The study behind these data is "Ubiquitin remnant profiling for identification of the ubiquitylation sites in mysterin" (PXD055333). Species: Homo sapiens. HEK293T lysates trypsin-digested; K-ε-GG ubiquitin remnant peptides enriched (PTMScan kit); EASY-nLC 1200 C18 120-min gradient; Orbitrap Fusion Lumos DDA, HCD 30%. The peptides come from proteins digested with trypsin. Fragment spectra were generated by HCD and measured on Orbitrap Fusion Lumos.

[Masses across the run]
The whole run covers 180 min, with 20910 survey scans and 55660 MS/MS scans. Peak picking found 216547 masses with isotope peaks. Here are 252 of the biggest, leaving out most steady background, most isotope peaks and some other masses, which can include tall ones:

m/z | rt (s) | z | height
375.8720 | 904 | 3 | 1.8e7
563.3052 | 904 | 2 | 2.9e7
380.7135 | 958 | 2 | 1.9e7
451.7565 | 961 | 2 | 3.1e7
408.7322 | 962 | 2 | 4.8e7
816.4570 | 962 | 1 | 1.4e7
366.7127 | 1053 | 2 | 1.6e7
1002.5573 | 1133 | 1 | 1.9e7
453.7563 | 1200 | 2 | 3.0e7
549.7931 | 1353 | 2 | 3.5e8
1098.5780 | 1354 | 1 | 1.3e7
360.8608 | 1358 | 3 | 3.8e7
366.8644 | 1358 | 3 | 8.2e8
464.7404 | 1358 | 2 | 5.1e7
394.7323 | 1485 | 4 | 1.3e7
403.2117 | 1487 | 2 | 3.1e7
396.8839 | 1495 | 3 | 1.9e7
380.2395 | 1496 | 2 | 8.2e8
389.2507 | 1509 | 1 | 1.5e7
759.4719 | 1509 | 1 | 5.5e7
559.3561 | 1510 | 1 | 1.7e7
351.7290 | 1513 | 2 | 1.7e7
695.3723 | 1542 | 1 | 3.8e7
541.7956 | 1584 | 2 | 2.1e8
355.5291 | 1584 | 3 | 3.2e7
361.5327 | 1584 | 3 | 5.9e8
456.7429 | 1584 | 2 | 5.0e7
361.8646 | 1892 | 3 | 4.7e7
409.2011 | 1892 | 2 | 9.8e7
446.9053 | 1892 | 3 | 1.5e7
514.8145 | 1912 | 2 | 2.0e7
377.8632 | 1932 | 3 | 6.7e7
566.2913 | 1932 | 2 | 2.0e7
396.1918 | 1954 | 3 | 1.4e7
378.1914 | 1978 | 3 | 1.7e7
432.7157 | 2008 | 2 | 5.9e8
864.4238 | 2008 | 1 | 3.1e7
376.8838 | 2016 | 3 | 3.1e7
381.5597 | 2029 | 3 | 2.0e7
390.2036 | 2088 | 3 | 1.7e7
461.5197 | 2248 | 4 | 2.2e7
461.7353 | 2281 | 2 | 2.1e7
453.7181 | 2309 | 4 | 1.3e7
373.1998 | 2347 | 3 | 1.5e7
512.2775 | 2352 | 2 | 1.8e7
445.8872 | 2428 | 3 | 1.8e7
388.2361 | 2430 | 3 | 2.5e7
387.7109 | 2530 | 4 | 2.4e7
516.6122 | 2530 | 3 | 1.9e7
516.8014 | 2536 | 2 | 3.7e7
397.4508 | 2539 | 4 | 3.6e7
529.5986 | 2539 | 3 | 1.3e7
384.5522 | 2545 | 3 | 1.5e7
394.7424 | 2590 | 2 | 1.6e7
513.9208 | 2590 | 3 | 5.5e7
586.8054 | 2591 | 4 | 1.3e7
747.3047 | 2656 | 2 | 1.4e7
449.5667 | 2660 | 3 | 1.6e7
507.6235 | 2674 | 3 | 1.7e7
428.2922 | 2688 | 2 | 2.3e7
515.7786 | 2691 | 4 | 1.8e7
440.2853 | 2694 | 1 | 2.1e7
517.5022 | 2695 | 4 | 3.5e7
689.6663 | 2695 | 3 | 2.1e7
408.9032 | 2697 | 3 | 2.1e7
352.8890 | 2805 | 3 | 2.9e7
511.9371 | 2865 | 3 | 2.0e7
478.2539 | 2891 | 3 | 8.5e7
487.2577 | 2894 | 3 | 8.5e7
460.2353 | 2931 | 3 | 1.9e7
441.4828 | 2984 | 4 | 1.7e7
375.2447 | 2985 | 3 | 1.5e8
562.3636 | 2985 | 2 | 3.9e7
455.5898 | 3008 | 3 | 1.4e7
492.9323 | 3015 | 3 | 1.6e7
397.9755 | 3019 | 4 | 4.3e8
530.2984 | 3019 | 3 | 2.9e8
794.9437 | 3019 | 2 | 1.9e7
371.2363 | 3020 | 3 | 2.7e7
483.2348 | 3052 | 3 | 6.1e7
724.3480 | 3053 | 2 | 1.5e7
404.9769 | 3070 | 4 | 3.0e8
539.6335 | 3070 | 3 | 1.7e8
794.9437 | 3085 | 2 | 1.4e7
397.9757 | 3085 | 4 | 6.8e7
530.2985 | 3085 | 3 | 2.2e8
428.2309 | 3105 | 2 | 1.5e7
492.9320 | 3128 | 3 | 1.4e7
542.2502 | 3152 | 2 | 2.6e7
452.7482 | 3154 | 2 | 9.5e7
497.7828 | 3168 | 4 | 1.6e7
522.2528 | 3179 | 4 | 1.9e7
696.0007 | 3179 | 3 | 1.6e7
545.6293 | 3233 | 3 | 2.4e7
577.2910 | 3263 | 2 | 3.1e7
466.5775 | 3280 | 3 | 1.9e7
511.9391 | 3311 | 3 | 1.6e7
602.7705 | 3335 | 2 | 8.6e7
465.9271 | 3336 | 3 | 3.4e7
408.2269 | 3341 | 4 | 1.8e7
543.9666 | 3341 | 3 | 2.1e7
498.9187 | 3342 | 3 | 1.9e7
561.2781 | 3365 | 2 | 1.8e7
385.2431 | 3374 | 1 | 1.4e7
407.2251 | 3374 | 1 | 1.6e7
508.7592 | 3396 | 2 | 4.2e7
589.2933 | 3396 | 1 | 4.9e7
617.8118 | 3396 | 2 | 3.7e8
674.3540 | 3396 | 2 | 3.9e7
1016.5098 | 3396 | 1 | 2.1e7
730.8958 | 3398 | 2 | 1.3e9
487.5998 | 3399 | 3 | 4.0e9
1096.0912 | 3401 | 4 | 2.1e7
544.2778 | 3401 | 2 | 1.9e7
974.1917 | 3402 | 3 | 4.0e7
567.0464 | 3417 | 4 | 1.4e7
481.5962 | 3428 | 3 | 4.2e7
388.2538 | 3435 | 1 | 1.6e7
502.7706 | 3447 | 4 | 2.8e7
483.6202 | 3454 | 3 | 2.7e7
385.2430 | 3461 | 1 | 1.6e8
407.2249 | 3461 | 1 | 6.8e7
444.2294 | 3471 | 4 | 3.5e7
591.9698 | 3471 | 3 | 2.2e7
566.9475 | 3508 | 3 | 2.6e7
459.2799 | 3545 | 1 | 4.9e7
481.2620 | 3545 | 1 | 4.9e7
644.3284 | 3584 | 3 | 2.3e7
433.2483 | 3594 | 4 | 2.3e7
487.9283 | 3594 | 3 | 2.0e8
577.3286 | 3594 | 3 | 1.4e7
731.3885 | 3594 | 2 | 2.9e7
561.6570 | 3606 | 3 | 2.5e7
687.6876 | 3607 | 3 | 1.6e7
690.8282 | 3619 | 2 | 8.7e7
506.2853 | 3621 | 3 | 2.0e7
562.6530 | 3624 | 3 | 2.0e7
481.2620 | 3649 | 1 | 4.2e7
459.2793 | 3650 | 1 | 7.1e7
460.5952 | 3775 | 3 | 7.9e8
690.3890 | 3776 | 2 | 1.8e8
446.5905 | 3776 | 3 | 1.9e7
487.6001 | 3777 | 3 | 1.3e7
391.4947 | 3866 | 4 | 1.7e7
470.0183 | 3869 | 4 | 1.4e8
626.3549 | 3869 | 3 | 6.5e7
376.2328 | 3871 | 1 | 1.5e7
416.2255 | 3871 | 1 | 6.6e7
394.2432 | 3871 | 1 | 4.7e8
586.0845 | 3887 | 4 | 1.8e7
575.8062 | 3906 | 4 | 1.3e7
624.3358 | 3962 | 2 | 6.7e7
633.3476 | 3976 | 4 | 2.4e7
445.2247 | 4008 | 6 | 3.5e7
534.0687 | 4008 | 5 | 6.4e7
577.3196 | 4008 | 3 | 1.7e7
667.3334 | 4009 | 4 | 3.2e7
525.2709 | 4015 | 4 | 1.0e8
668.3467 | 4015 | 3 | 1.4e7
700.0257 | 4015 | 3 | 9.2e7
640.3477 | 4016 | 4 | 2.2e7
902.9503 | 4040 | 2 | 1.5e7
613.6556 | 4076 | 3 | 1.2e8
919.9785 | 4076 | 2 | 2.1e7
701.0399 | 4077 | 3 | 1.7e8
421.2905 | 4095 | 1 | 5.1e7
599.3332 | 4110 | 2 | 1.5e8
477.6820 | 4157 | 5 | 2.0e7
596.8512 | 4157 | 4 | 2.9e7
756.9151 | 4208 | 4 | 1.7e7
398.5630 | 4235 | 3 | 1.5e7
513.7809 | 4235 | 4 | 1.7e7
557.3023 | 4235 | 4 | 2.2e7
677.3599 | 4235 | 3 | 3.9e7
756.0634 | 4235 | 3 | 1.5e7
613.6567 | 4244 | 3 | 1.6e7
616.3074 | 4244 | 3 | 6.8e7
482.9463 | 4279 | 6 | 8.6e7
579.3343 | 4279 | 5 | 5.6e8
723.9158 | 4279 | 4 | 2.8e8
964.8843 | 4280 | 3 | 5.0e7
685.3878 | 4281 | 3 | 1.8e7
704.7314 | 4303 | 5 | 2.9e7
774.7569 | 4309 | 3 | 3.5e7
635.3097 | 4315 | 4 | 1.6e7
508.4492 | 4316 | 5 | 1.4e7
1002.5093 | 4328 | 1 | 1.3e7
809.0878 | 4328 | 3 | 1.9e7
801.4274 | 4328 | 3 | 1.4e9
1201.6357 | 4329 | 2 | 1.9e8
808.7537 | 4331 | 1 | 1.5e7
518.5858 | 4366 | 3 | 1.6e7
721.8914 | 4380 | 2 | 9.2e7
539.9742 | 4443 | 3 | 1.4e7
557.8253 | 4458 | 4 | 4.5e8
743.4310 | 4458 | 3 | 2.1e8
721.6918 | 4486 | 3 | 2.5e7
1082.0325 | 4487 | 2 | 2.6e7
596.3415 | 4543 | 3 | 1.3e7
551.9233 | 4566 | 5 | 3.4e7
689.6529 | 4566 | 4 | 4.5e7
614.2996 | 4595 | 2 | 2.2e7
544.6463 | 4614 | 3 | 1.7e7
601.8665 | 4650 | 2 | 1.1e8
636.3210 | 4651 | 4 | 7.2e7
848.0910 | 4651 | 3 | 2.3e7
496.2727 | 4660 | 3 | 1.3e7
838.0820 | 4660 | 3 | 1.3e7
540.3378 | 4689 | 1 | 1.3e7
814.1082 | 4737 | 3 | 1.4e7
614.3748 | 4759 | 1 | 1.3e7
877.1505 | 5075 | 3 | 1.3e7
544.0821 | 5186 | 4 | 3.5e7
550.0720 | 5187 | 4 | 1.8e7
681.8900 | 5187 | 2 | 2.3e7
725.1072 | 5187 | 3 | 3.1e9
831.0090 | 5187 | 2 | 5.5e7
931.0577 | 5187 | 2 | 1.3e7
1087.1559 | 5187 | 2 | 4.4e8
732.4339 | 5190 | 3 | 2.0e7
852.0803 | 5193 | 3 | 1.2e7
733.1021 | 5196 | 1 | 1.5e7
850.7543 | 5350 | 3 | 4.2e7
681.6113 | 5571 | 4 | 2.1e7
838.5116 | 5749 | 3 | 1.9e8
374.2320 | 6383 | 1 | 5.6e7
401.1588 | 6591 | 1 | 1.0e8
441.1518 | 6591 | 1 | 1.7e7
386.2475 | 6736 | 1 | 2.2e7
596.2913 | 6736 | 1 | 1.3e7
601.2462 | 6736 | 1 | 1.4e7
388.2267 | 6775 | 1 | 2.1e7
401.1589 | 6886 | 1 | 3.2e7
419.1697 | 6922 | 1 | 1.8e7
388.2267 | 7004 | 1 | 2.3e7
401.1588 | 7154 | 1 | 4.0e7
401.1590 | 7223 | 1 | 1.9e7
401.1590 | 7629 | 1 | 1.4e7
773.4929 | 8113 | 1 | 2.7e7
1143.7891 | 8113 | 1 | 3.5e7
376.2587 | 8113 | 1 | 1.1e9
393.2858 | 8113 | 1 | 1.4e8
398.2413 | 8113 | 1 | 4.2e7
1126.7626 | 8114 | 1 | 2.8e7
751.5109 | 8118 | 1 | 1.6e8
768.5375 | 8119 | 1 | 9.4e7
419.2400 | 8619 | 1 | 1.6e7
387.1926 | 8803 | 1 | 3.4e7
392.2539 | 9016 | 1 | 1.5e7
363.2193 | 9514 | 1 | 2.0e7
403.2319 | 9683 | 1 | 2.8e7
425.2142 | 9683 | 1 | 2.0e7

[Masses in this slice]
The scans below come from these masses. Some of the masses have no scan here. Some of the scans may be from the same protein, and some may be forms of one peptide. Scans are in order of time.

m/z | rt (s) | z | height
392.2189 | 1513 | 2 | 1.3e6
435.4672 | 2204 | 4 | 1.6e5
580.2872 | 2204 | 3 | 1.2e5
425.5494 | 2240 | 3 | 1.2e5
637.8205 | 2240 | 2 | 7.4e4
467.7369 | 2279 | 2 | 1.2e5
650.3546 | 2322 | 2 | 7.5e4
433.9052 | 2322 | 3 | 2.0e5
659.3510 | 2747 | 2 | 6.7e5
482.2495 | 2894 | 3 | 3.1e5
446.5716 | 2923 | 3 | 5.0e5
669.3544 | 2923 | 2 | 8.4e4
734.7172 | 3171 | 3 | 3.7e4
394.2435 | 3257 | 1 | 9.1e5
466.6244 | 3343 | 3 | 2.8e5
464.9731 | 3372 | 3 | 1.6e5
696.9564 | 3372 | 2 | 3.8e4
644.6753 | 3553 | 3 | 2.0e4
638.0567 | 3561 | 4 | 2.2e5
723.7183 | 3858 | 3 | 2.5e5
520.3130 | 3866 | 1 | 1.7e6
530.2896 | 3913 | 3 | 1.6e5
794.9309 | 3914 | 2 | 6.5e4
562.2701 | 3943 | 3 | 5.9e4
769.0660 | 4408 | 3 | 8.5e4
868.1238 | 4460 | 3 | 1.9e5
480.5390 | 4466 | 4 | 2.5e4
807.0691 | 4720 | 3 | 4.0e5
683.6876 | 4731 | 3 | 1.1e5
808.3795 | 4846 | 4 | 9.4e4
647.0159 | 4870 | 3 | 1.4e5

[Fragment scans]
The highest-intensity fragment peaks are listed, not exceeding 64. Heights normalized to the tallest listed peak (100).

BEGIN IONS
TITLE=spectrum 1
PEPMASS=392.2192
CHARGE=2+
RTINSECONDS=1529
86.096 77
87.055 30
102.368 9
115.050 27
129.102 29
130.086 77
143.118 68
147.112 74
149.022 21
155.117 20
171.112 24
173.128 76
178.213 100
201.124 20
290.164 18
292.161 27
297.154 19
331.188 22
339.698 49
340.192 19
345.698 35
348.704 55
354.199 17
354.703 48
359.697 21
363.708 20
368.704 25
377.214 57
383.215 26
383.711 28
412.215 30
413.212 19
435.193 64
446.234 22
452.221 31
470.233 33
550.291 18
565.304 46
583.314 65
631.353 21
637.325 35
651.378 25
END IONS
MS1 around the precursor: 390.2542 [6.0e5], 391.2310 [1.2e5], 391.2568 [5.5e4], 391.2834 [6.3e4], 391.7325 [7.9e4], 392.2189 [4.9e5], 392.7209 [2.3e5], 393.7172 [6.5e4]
Rank 1: no peptide assigned

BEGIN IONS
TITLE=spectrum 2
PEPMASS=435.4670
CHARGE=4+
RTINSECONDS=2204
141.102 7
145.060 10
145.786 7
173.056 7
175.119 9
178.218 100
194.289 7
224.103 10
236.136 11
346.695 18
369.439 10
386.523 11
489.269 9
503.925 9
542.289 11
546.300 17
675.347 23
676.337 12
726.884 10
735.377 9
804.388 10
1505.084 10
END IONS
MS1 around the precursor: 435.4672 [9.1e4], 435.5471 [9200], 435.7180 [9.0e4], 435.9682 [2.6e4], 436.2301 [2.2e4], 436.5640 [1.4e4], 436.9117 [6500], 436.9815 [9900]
Rank 1: DGPVRPQNAEEEK(gg)R
Est. probability: 0.90
Source protein: Zinc transporter SLC39A7 (SLC39A7, Q92504)
Labelled peaks:
- 145.060: a2
- 173.056: b2
- 175.119: y1
- 546.300: y3
- 675.347: y4
- 735.377: y11++
- 804.388: y5

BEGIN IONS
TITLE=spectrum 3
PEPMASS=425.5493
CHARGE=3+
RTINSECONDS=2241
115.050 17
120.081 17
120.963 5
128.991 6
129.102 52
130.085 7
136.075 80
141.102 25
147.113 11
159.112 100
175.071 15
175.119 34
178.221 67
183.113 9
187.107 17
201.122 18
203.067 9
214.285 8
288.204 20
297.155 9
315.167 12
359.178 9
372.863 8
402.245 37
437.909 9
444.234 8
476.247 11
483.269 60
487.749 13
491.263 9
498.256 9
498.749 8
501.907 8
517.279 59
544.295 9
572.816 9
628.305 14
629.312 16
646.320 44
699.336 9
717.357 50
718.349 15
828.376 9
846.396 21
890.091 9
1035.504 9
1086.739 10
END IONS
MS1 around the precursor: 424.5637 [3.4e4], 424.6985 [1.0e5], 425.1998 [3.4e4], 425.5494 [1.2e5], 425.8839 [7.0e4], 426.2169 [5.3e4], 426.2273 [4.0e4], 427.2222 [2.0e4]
Rank 1: SVK(gg)EAEDNIR
Est. probability: 0.99
Source protein: Prefoldin subunit 1 (PFDN1, O60925)
Labelled peaks:
- 159.112: a2
- 175.119: y1
- 187.107: b2
- 288.204: y2
- 315.167: b5++
- 359.178: y6++
- 402.245: y3
- 517.279: y4
- 628.305: y5-H2O
- 646.320: y5
- 699.336: y6-H2O
- 717.357: y6
- 828.376: y7-H2O
- 846.396: y7

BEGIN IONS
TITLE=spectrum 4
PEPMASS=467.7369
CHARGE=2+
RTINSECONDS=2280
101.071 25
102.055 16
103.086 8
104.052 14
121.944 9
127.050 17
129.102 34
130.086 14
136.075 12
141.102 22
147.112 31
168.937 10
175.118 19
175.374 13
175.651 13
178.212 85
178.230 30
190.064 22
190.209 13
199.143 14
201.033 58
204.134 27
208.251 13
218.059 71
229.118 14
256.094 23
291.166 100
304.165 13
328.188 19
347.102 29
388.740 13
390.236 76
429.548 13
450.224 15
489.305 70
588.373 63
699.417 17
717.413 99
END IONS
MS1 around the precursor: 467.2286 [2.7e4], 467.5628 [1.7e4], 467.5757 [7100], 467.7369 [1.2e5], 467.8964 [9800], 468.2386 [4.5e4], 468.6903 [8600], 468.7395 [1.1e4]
Rank 1: GC(cam)EVVVSGK
Est. probability: 0.99
Source protein: Small ribosomal subunit protein uS3 (RPS3, P23396)
Labelled peaks:
- 102.055: immonium E
- 129.102: y1-H2O
- 130.086: y1-NH3
- 147.112: y1
- 190.064: a2
- 199.143: internal VV
- 204.134: y2
- 218.059: b2
- 229.118: internal EV
- 291.166: y3
- 328.188: internal EVV
- 347.102: b3
- 390.236: y4
- 489.305: y5
- 588.373: y6
- 717.413: y7

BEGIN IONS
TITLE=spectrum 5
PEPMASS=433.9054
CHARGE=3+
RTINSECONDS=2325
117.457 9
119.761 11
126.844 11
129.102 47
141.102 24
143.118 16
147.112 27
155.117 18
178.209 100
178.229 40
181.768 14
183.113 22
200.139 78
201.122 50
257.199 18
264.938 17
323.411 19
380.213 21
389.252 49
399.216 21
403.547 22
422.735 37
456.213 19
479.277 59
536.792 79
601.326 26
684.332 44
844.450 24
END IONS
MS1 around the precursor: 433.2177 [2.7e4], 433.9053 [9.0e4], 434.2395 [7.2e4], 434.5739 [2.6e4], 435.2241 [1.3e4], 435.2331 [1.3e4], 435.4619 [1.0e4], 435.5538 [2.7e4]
Rank 1: NLDISRPDK(gg)K
Est. probability: 0.98
Source protein: Dolichyl-diphosphooligosaccharide--protein glycosyltransferase subunit STT3A (STT3A, P46977)
Labelled peaks:
- 129.102: y1-H2O
- 147.112: y1
- 183.113: internal IS-H2O
- 200.139: a2
- 201.122: internal IS
- 389.252: y2
- 422.735: y6++
- 479.277: y7++
- 536.792: y8++
- 601.326: y4
- 844.450: y6

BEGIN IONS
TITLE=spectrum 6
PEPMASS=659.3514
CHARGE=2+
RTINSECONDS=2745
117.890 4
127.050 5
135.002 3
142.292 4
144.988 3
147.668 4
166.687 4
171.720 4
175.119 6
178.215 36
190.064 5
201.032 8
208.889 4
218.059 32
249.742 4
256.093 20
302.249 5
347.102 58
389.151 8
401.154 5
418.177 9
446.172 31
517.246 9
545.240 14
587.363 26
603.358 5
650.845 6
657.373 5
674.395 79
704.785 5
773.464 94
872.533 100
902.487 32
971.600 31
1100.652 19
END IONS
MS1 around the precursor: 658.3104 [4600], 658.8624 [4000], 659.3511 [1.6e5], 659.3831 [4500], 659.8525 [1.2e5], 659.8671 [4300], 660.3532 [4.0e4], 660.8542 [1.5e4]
Against scan 4, the neutral mass is about 383.23 Da heavier. Recurring here: that scan's b2 and b3. Moved by the same mass: scan 4's y2 to 587.363 (y4 here), y3 to 674.395 (y5 here), y4 to 773.464 (y6 here), y5 to 872.533 (y7 here), y6 to 971.600 (y8 here).
Rank 1: GC(cam)EVVVSGK(gg)LR
Est. probability: 0.99
Source protein: Small ribosomal subunit protein uS3 (RPS3, P23396)
Labelled peaks:
- 175.119: y1
- 190.064: a2
- 218.059: b2
- 347.102: b3
- 389.151: internal C(cam)EV
- 418.177: a4
- 446.172: b4
- 517.246: a5
- 545.240: b5
- 587.363: y4
- 657.373: y5-NH3
- 674.395: y5
- 773.464: y6
- 872.533: y7
- 971.600: y8
- 1100.652: y9

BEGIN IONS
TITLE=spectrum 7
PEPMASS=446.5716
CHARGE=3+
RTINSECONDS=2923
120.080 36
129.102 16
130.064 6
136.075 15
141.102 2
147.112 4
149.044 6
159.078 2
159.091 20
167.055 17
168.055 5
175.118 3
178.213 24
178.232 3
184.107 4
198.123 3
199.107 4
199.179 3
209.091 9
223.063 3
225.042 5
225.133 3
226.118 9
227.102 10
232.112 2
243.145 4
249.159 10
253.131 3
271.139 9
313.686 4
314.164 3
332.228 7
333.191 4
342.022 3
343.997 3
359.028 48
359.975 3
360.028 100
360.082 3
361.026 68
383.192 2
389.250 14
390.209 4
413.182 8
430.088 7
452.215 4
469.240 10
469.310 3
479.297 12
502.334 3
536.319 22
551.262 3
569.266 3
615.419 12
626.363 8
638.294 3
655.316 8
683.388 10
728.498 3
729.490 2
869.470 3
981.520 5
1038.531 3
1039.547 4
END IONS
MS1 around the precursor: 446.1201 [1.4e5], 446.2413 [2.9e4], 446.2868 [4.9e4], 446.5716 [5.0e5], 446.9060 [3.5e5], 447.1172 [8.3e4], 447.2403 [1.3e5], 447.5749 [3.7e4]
Rank 1: NKPEWFFK(gg)K
Est. probability: 0.99
Source protein: Glutathione S-transferase omega-1 (GSTO1, P78417)
Labelled peaks:
- 120.080: immonium F
- 129.102: y1-H2O
- 147.112: y1
- 159.091: immonium W
- 225.133: b2-H2O
- 226.118: b2-NH3
- 243.145: b2
- 389.250: y2
- 413.182: internal PEW
- 452.215: b4-NH3
- 469.240: b4
- 536.319: y3
- 638.294: b5-NH3
- 655.316: b5
- 683.388: y4
- 869.470: y5

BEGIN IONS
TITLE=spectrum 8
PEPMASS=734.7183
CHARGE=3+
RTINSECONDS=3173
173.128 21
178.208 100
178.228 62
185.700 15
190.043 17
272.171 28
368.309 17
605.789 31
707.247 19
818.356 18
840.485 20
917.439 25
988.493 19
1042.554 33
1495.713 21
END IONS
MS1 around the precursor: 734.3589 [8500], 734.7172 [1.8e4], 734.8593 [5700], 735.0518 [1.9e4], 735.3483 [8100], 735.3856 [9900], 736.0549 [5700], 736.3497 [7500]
Rank 1: AAQK(gg)TLLVSTSAVDNNEAQK
Est. probability: 0.60
Source protein: RNA-binding protein 26 (RBM26, Q5T8P6), if the peptide is right
Labelled peaks:
- 818.356: y7
- 840.485: b7
- 917.439: y8

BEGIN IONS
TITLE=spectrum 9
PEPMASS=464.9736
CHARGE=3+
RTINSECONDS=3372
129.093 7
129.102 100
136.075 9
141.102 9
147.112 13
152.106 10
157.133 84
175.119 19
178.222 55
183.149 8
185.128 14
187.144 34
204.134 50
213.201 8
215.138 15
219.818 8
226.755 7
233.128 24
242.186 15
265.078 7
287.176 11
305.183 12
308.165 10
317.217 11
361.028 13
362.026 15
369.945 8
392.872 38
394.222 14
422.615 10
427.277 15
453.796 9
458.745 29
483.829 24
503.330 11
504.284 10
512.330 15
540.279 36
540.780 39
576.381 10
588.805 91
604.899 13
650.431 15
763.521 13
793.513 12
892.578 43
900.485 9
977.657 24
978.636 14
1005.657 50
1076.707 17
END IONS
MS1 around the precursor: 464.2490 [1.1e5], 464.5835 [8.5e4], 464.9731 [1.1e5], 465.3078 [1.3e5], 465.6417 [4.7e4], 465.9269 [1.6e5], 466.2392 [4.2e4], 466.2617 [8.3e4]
Rank 1: AIK(gg)LRPIAVIKG
Est. probability: 0.98
Source protein: RNA-splicing ligase RtcB homolog (RTCB, Q9Y3I0)
Labelled peaks:
- 157.133: a2
- 185.128: b2
- 204.134: y2
- 317.217: y3
- 427.277: y8++
- 453.796: b7++
- 483.829: y9++
- 512.330: internal K(gg)LR
- 604.899: y10++
- 650.431: b11-H2O++
- 793.513: b6
- 1076.707: b9

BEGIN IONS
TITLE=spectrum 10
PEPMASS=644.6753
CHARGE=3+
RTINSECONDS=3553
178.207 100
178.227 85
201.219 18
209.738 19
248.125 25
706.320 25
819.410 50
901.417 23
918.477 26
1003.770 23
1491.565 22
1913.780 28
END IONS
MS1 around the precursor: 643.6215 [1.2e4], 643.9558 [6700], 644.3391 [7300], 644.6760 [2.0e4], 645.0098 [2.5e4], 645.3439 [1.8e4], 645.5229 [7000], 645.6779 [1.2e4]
Rank 1: STMKPVQK(gg)VLEDSDLK
Est. probability: 0.45
Runners-up: STMK(gg)PVQKVLEDSDLK (0.10)
Too few site-determining ions to place the modification firmly.
Source protein: Endoplasmic reticulum chaperone BiP (HSPA5, P11021), if the peptide is right
Labelled peaks under the best match:
- 706.320: y6
- 819.410: y7
- 918.477: y8

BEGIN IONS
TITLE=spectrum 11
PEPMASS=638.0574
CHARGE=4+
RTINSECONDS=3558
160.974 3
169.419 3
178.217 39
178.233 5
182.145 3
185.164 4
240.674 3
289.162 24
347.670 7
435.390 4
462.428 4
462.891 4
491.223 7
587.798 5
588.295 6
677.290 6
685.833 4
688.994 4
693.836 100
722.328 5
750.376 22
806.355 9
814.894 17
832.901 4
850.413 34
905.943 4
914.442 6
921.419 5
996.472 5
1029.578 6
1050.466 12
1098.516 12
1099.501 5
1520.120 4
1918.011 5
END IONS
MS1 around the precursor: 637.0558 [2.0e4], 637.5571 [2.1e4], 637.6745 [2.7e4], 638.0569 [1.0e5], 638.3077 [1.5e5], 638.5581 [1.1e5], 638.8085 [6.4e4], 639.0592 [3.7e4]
Rank 1: VGC(cam)K(gg)YQAEIPDRLVEGESDNR
Est. probability: 0.90
Source protein: Metastasis-associated protein MTA2 (MTA2, O94776)
Labelled peaks:
- 289.162: y2
- 462.891: y12+++
- 491.223: y4
- 587.798: y10++
- 588.295: y10++ M+1
- 677.290: y6
- 693.836: y12++
- 722.328: b5
- 750.376: y13++
- 814.894: y14++
- 850.413: y15++
- 905.943: y16-NH3++
- 914.442: y16++
- 921.419: b7
- 1050.466: b8

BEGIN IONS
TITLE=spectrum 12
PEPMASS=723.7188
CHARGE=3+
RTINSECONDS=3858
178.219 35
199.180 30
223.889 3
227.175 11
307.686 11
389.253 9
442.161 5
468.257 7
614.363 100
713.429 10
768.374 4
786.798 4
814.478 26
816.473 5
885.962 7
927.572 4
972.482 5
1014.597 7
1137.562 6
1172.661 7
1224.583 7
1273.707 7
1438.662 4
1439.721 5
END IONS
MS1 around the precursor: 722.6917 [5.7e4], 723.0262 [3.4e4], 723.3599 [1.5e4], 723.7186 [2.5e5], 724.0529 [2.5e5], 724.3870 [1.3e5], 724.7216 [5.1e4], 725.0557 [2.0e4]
Rank 1: unidentified

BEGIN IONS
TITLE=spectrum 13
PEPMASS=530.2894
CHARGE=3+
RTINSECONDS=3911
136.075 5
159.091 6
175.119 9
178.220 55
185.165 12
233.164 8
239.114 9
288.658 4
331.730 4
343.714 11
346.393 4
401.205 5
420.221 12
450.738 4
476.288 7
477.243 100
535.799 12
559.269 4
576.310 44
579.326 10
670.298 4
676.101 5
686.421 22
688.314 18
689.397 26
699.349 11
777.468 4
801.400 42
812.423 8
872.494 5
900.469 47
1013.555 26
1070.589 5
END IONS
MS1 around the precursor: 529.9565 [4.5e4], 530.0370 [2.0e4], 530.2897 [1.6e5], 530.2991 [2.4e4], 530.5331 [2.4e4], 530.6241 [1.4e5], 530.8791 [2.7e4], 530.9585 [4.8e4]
Rank 1: KSDIDEIVLVGGSTR
Est. probability: 0.99
Source protein: Endoplasmic reticulum chaperone BiP (HSPA5, P11021)
Labelled peaks:
- 175.119: y1
- 288.658: y6++
- 401.205: b7++
- 420.221: y4
- 450.738: b8++
- 477.243: y5
- 559.269: b5
- 576.310: y6
- 688.314: b6
- 689.397: y7
- 801.400: b7
- 900.469: b8
- 1013.555: b9

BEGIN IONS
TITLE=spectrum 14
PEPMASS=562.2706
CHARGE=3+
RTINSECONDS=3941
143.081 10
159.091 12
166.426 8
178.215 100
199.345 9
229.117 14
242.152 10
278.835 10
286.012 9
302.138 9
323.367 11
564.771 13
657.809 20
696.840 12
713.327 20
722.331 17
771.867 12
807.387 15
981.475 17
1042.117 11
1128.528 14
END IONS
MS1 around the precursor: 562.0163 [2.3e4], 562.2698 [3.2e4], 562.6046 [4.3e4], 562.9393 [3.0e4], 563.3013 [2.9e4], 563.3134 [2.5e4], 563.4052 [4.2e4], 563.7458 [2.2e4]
Rank 1: AAVEWFDGKDFQGSK
Est. probability: 0.90
Source protein: RNA-binding protein EWS (EWSR1, Q01844)
Labelled peaks:
- 143.081: b2
- 159.091: immonium W
- 229.117: internal VE
- 242.152: b3
- 564.771: y10++
- 657.809: y11++
- 713.327: y12-H2O++
- 722.331: y12++
- 771.867: y13++
- 807.387: y14++
- 981.475: y9
- 1128.528: y10

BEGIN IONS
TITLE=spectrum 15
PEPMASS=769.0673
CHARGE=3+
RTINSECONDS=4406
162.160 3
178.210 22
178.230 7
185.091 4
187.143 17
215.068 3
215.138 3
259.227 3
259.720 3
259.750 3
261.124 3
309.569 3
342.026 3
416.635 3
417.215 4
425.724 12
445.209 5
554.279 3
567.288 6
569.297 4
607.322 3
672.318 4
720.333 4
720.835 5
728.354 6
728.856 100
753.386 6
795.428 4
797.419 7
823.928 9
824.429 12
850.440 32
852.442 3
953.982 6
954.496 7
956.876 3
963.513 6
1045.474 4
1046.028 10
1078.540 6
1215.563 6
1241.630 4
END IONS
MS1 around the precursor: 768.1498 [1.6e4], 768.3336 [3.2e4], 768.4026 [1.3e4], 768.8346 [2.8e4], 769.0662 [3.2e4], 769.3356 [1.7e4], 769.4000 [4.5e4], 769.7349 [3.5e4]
Rank 1: TIPSPYPASK(gg)ADIPSVAFSSR
Est. probability: 0.90
Source protein: DDB1- and CUL4-associated factor 4 (DCAF4, Q8WV16)
Labelled peaks:
- 187.143: a2
- 215.138: b2
- 417.215: y8-NH3++
- 425.724: y8++
- 445.209: internal PSPY
- 567.288: y5
- 753.386: y7
- 823.928: y15++
- 824.429: y15++ M+1
- 850.440: y8
- 953.982: y17++
- 963.513: y9
- 1046.028: y19++
- 1078.540: y10

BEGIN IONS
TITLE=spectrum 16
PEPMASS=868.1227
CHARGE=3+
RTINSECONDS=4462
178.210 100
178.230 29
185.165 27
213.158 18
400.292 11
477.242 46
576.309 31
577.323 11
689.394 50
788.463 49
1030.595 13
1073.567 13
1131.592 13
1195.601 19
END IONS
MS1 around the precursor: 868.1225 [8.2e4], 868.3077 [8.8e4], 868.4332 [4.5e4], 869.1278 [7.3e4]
Rank 1: VLEDSDLK(gg)KSDIDEIVLVGGSTR
Est. probability: 0.45
Runners-up: VLEDSDLKK(gg)SDIDEIVLVGGSTR (0.45)
Too few site-determining ions to place the modification firmly.
Source protein: Endoplasmic reticulum chaperone BiP (HSPA5, P11021)
Labelled peaks under the best match:
- 185.165: a2
- 213.158: b2
- 477.242: y5
- 576.309: y6
- 689.394: y7
- 788.463: y8
- 1030.595: y10
- 1073.567: y19++
- 1195.601: y21++

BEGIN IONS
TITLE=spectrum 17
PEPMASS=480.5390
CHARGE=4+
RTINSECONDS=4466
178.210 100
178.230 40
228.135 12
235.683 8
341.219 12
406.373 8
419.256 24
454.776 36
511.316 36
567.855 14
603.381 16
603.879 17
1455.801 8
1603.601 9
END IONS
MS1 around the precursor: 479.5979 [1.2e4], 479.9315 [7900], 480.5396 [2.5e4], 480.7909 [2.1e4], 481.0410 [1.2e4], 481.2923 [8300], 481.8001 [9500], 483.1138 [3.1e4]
Rank 1: VQLMK(gg)ALLAGPLRPAAR
Est. probability: 0.90
Source protein: Retrotransposon Gag-like protein 8A (RTL8A, Q9BWD3)
Labelled peaks:
- 228.135: b2
- 341.219: b3
- 419.256: y8++
- 454.776: y9++
- 511.316: y10++
- 567.855: y11++
- 603.381: y12++
- 603.879: y12++ M+1

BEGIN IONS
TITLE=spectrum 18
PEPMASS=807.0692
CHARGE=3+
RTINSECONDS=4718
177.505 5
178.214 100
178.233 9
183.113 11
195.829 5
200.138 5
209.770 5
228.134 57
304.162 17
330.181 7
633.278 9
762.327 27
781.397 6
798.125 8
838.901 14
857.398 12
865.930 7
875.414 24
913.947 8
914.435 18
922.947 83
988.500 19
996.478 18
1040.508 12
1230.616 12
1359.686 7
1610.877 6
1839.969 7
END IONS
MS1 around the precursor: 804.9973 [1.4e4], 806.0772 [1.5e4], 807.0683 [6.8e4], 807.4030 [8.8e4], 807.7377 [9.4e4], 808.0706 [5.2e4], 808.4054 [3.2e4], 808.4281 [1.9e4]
Rank 1: LNISFPATGC(cam)QK(gg)LIEVDDER
Est. probability: 0.99
Source protein: Small ribosomal subunit protein eS6 (RPS6, P62753)
Labelled peaks:
- 200.138: a2
- 228.134: b2
- 304.162: y2
- 633.278: y5
- 762.327: y6
- 838.901: y13++
- 857.398: y7-H2O
- 875.414: y7
- 913.947: y15-H2O++
- 914.435: y15-NH3++
- 922.947: y15++
- 988.500: y8
- 996.478: y16++

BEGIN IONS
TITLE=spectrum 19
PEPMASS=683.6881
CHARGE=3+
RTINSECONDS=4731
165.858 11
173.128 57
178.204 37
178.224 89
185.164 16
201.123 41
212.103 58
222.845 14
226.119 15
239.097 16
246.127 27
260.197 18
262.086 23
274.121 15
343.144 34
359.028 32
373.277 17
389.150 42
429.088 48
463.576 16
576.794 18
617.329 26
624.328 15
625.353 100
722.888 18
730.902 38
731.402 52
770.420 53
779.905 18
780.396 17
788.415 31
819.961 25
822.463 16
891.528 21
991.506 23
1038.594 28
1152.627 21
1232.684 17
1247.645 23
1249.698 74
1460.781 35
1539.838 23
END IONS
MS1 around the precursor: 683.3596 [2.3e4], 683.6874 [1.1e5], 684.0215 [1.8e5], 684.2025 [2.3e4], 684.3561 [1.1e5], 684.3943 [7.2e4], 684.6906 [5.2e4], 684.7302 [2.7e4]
Rank 1: VTC(cam)IDPNPNFEK(gg)FLIK
Est. probability: 0.98
Source protein: Thiol S-methyltransferase TMT1A (TMT1A, Q9H8H3)
Labelled peaks:
- 173.128: a2
- 201.123: b2
- 212.103: internal PN
- 246.127: internal C(cam)I-CO
- 260.197: y2
- 262.086: internal TC(cam)
- 274.121: internal C(cam)I
- 343.144: b3-H2O
- 373.277: y3
- 389.150: internal C(cam)ID
- 625.353: y9++
- 730.902: y11++
- 731.402: y11++ M+1
- 779.905: y12-NH3++
- 788.415: y12++
- 891.528: y6
- 1038.594: y7
- 1152.627: y8
- 1232.684: y9-NH3
- 1249.698: y9
- 1460.781: y11

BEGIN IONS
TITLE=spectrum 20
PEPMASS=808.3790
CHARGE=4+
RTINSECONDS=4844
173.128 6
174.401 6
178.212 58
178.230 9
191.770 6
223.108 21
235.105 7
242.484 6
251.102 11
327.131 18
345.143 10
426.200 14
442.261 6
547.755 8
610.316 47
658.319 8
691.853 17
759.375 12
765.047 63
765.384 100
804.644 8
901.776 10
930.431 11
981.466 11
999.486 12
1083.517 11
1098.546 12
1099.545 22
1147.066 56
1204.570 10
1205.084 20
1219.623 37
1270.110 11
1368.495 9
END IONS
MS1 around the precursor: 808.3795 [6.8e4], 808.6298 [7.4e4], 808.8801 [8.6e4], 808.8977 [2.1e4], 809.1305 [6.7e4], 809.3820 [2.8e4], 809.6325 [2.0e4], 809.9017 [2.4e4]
Rank 1: GDATVSYEDPPTAK(gg)AAVEWFDGKDFQGSK
Est. probability: 0.50
Source protein: RNA-binding protein EWS (EWSR1, Q01844), if the peptide is right
Labelled peaks:
- 327.131: b4-H2O
- 345.143: b4
- 426.200: b5-H2O
- 765.047: y20+++
- 765.384: y20+++ M+1
- 981.466: y9
- 999.486: y17++
- 1098.546: y19++
- 1147.066: y20++
- 1204.570: y21++

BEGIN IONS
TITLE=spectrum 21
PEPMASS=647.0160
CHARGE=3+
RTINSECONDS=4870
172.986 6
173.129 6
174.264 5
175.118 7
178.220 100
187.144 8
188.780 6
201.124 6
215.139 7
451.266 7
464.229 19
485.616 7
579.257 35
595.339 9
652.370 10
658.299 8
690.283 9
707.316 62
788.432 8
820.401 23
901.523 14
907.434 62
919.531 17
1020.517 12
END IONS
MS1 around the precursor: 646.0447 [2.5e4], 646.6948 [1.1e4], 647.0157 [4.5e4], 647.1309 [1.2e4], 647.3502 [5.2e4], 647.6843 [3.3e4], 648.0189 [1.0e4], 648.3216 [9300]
Rank 1: LTK(gg)TFLTLSLQDMASR
Est. probability: 0.99
Source protein: COP9 signalosome complex subunit 3 (COPS3, Q9UNS2)
Labelled peaks:
- 173.129: internal LS-CO
- 175.118: y1
- 187.144: a2
- 201.124: internal LS
- 215.139: b2
- 451.266: b7-H2O++
- 464.229: y4
- 579.257: y5
- 690.283: y6-NH3
- 707.316: y6
- 820.401: y7
- 901.523: b7-H2O
- 907.434: y8
- 919.531: b7
- 1020.517: y9

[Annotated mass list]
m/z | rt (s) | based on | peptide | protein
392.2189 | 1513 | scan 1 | no label | -
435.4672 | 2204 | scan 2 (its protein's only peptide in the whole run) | DGPVRPQNAEEEK(gg)R | SLC39A7 (rests on one peptide)
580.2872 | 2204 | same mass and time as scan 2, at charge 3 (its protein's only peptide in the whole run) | DGPVRPQNAEEEK(gg)R | SLC39A7 (rests on one peptide)
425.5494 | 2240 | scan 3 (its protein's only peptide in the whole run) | SVK(gg)EAEDNIR | PFDN1 (rests on one peptide)
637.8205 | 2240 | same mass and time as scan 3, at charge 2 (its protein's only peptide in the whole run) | SVK(gg)EAEDNIR | PFDN1 (rests on one peptide)
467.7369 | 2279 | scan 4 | GC(cam)EVVVSGK | RPS3
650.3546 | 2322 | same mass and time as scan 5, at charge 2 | NLDISRPDK(gg)K | STT3A
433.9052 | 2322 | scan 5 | NLDISRPDK(gg)K | STT3A
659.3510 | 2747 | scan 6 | GC(cam)EVVVSGK(gg)LR | RPS3
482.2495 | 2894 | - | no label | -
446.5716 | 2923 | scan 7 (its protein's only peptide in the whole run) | NKPEWFFK(gg)K | GSTO1 (rests on one peptide)
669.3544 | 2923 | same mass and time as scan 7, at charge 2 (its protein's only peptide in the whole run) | NKPEWFFK(gg)K | GSTO1 (rests on one peptide)
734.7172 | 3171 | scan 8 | AAQK(gg)TLLVSTSAVDNNEAQK (uncertain) | RBM26, if the peptide is right
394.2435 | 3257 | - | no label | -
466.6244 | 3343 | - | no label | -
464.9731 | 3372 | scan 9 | AIK(gg)LRPIAVIKG | RTCB
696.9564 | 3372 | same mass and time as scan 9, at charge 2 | AIK(gg)LRPIAVIKG | RTCB
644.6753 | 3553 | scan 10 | STMKPVQK(gg)VLEDSDLK (only a guess) | HSPA5, if the peptide is right
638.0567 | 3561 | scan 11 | VGC(cam)K(gg)YQAEIPDRLVEGESDNR | MTA2
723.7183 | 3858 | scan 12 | no label | -
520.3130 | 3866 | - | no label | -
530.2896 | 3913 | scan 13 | KSDIDEIVLVGGSTR | HSPA5
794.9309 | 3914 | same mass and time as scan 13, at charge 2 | KSDIDEIVLVGGSTR | HSPA5
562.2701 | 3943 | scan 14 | AAVEWFDGKDFQGSK | EWSR1
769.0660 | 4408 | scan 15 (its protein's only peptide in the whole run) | TIPSPYPASK(gg)ADIPSVAFSSR | DCAF4 (rests on one peptide)
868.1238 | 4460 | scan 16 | VLEDSDLK(gg)KSDIDEIVLVGGSTR (site uncertain) | HSPA5
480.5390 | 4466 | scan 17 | VQLMK(gg)ALLAGPLRPAAR | RTL8A
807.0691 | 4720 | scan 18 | LNISFPATGC(cam)QK(gg)LIEVDDER | RPS6
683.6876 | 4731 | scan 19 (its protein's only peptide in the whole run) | VTC(cam)IDPNPNFEK(gg)FLIK | TMT1A (rests on one peptide)
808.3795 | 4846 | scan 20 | GDATVSYEDPPTAK(gg)AAVEWFDGKDFQGSK (uncertain) | EWSR1, if the peptide is right
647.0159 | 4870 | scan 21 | LTK(gg)TFLTLSLQDMASR | COPS3

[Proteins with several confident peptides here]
- Scans 4 and 6: 2 peptides of Small ribosomal subunit protein uS3 (RPS3, P23396). These scans cover residues 133-143 of its 243 residues.
- Scans 13 and 16: 2 peptides of Endoplasmic reticulum chaperone BiP (HSPA5, P11021). These scans cover residues 345-367 of its 654 residues. Scan 10 may belong here too.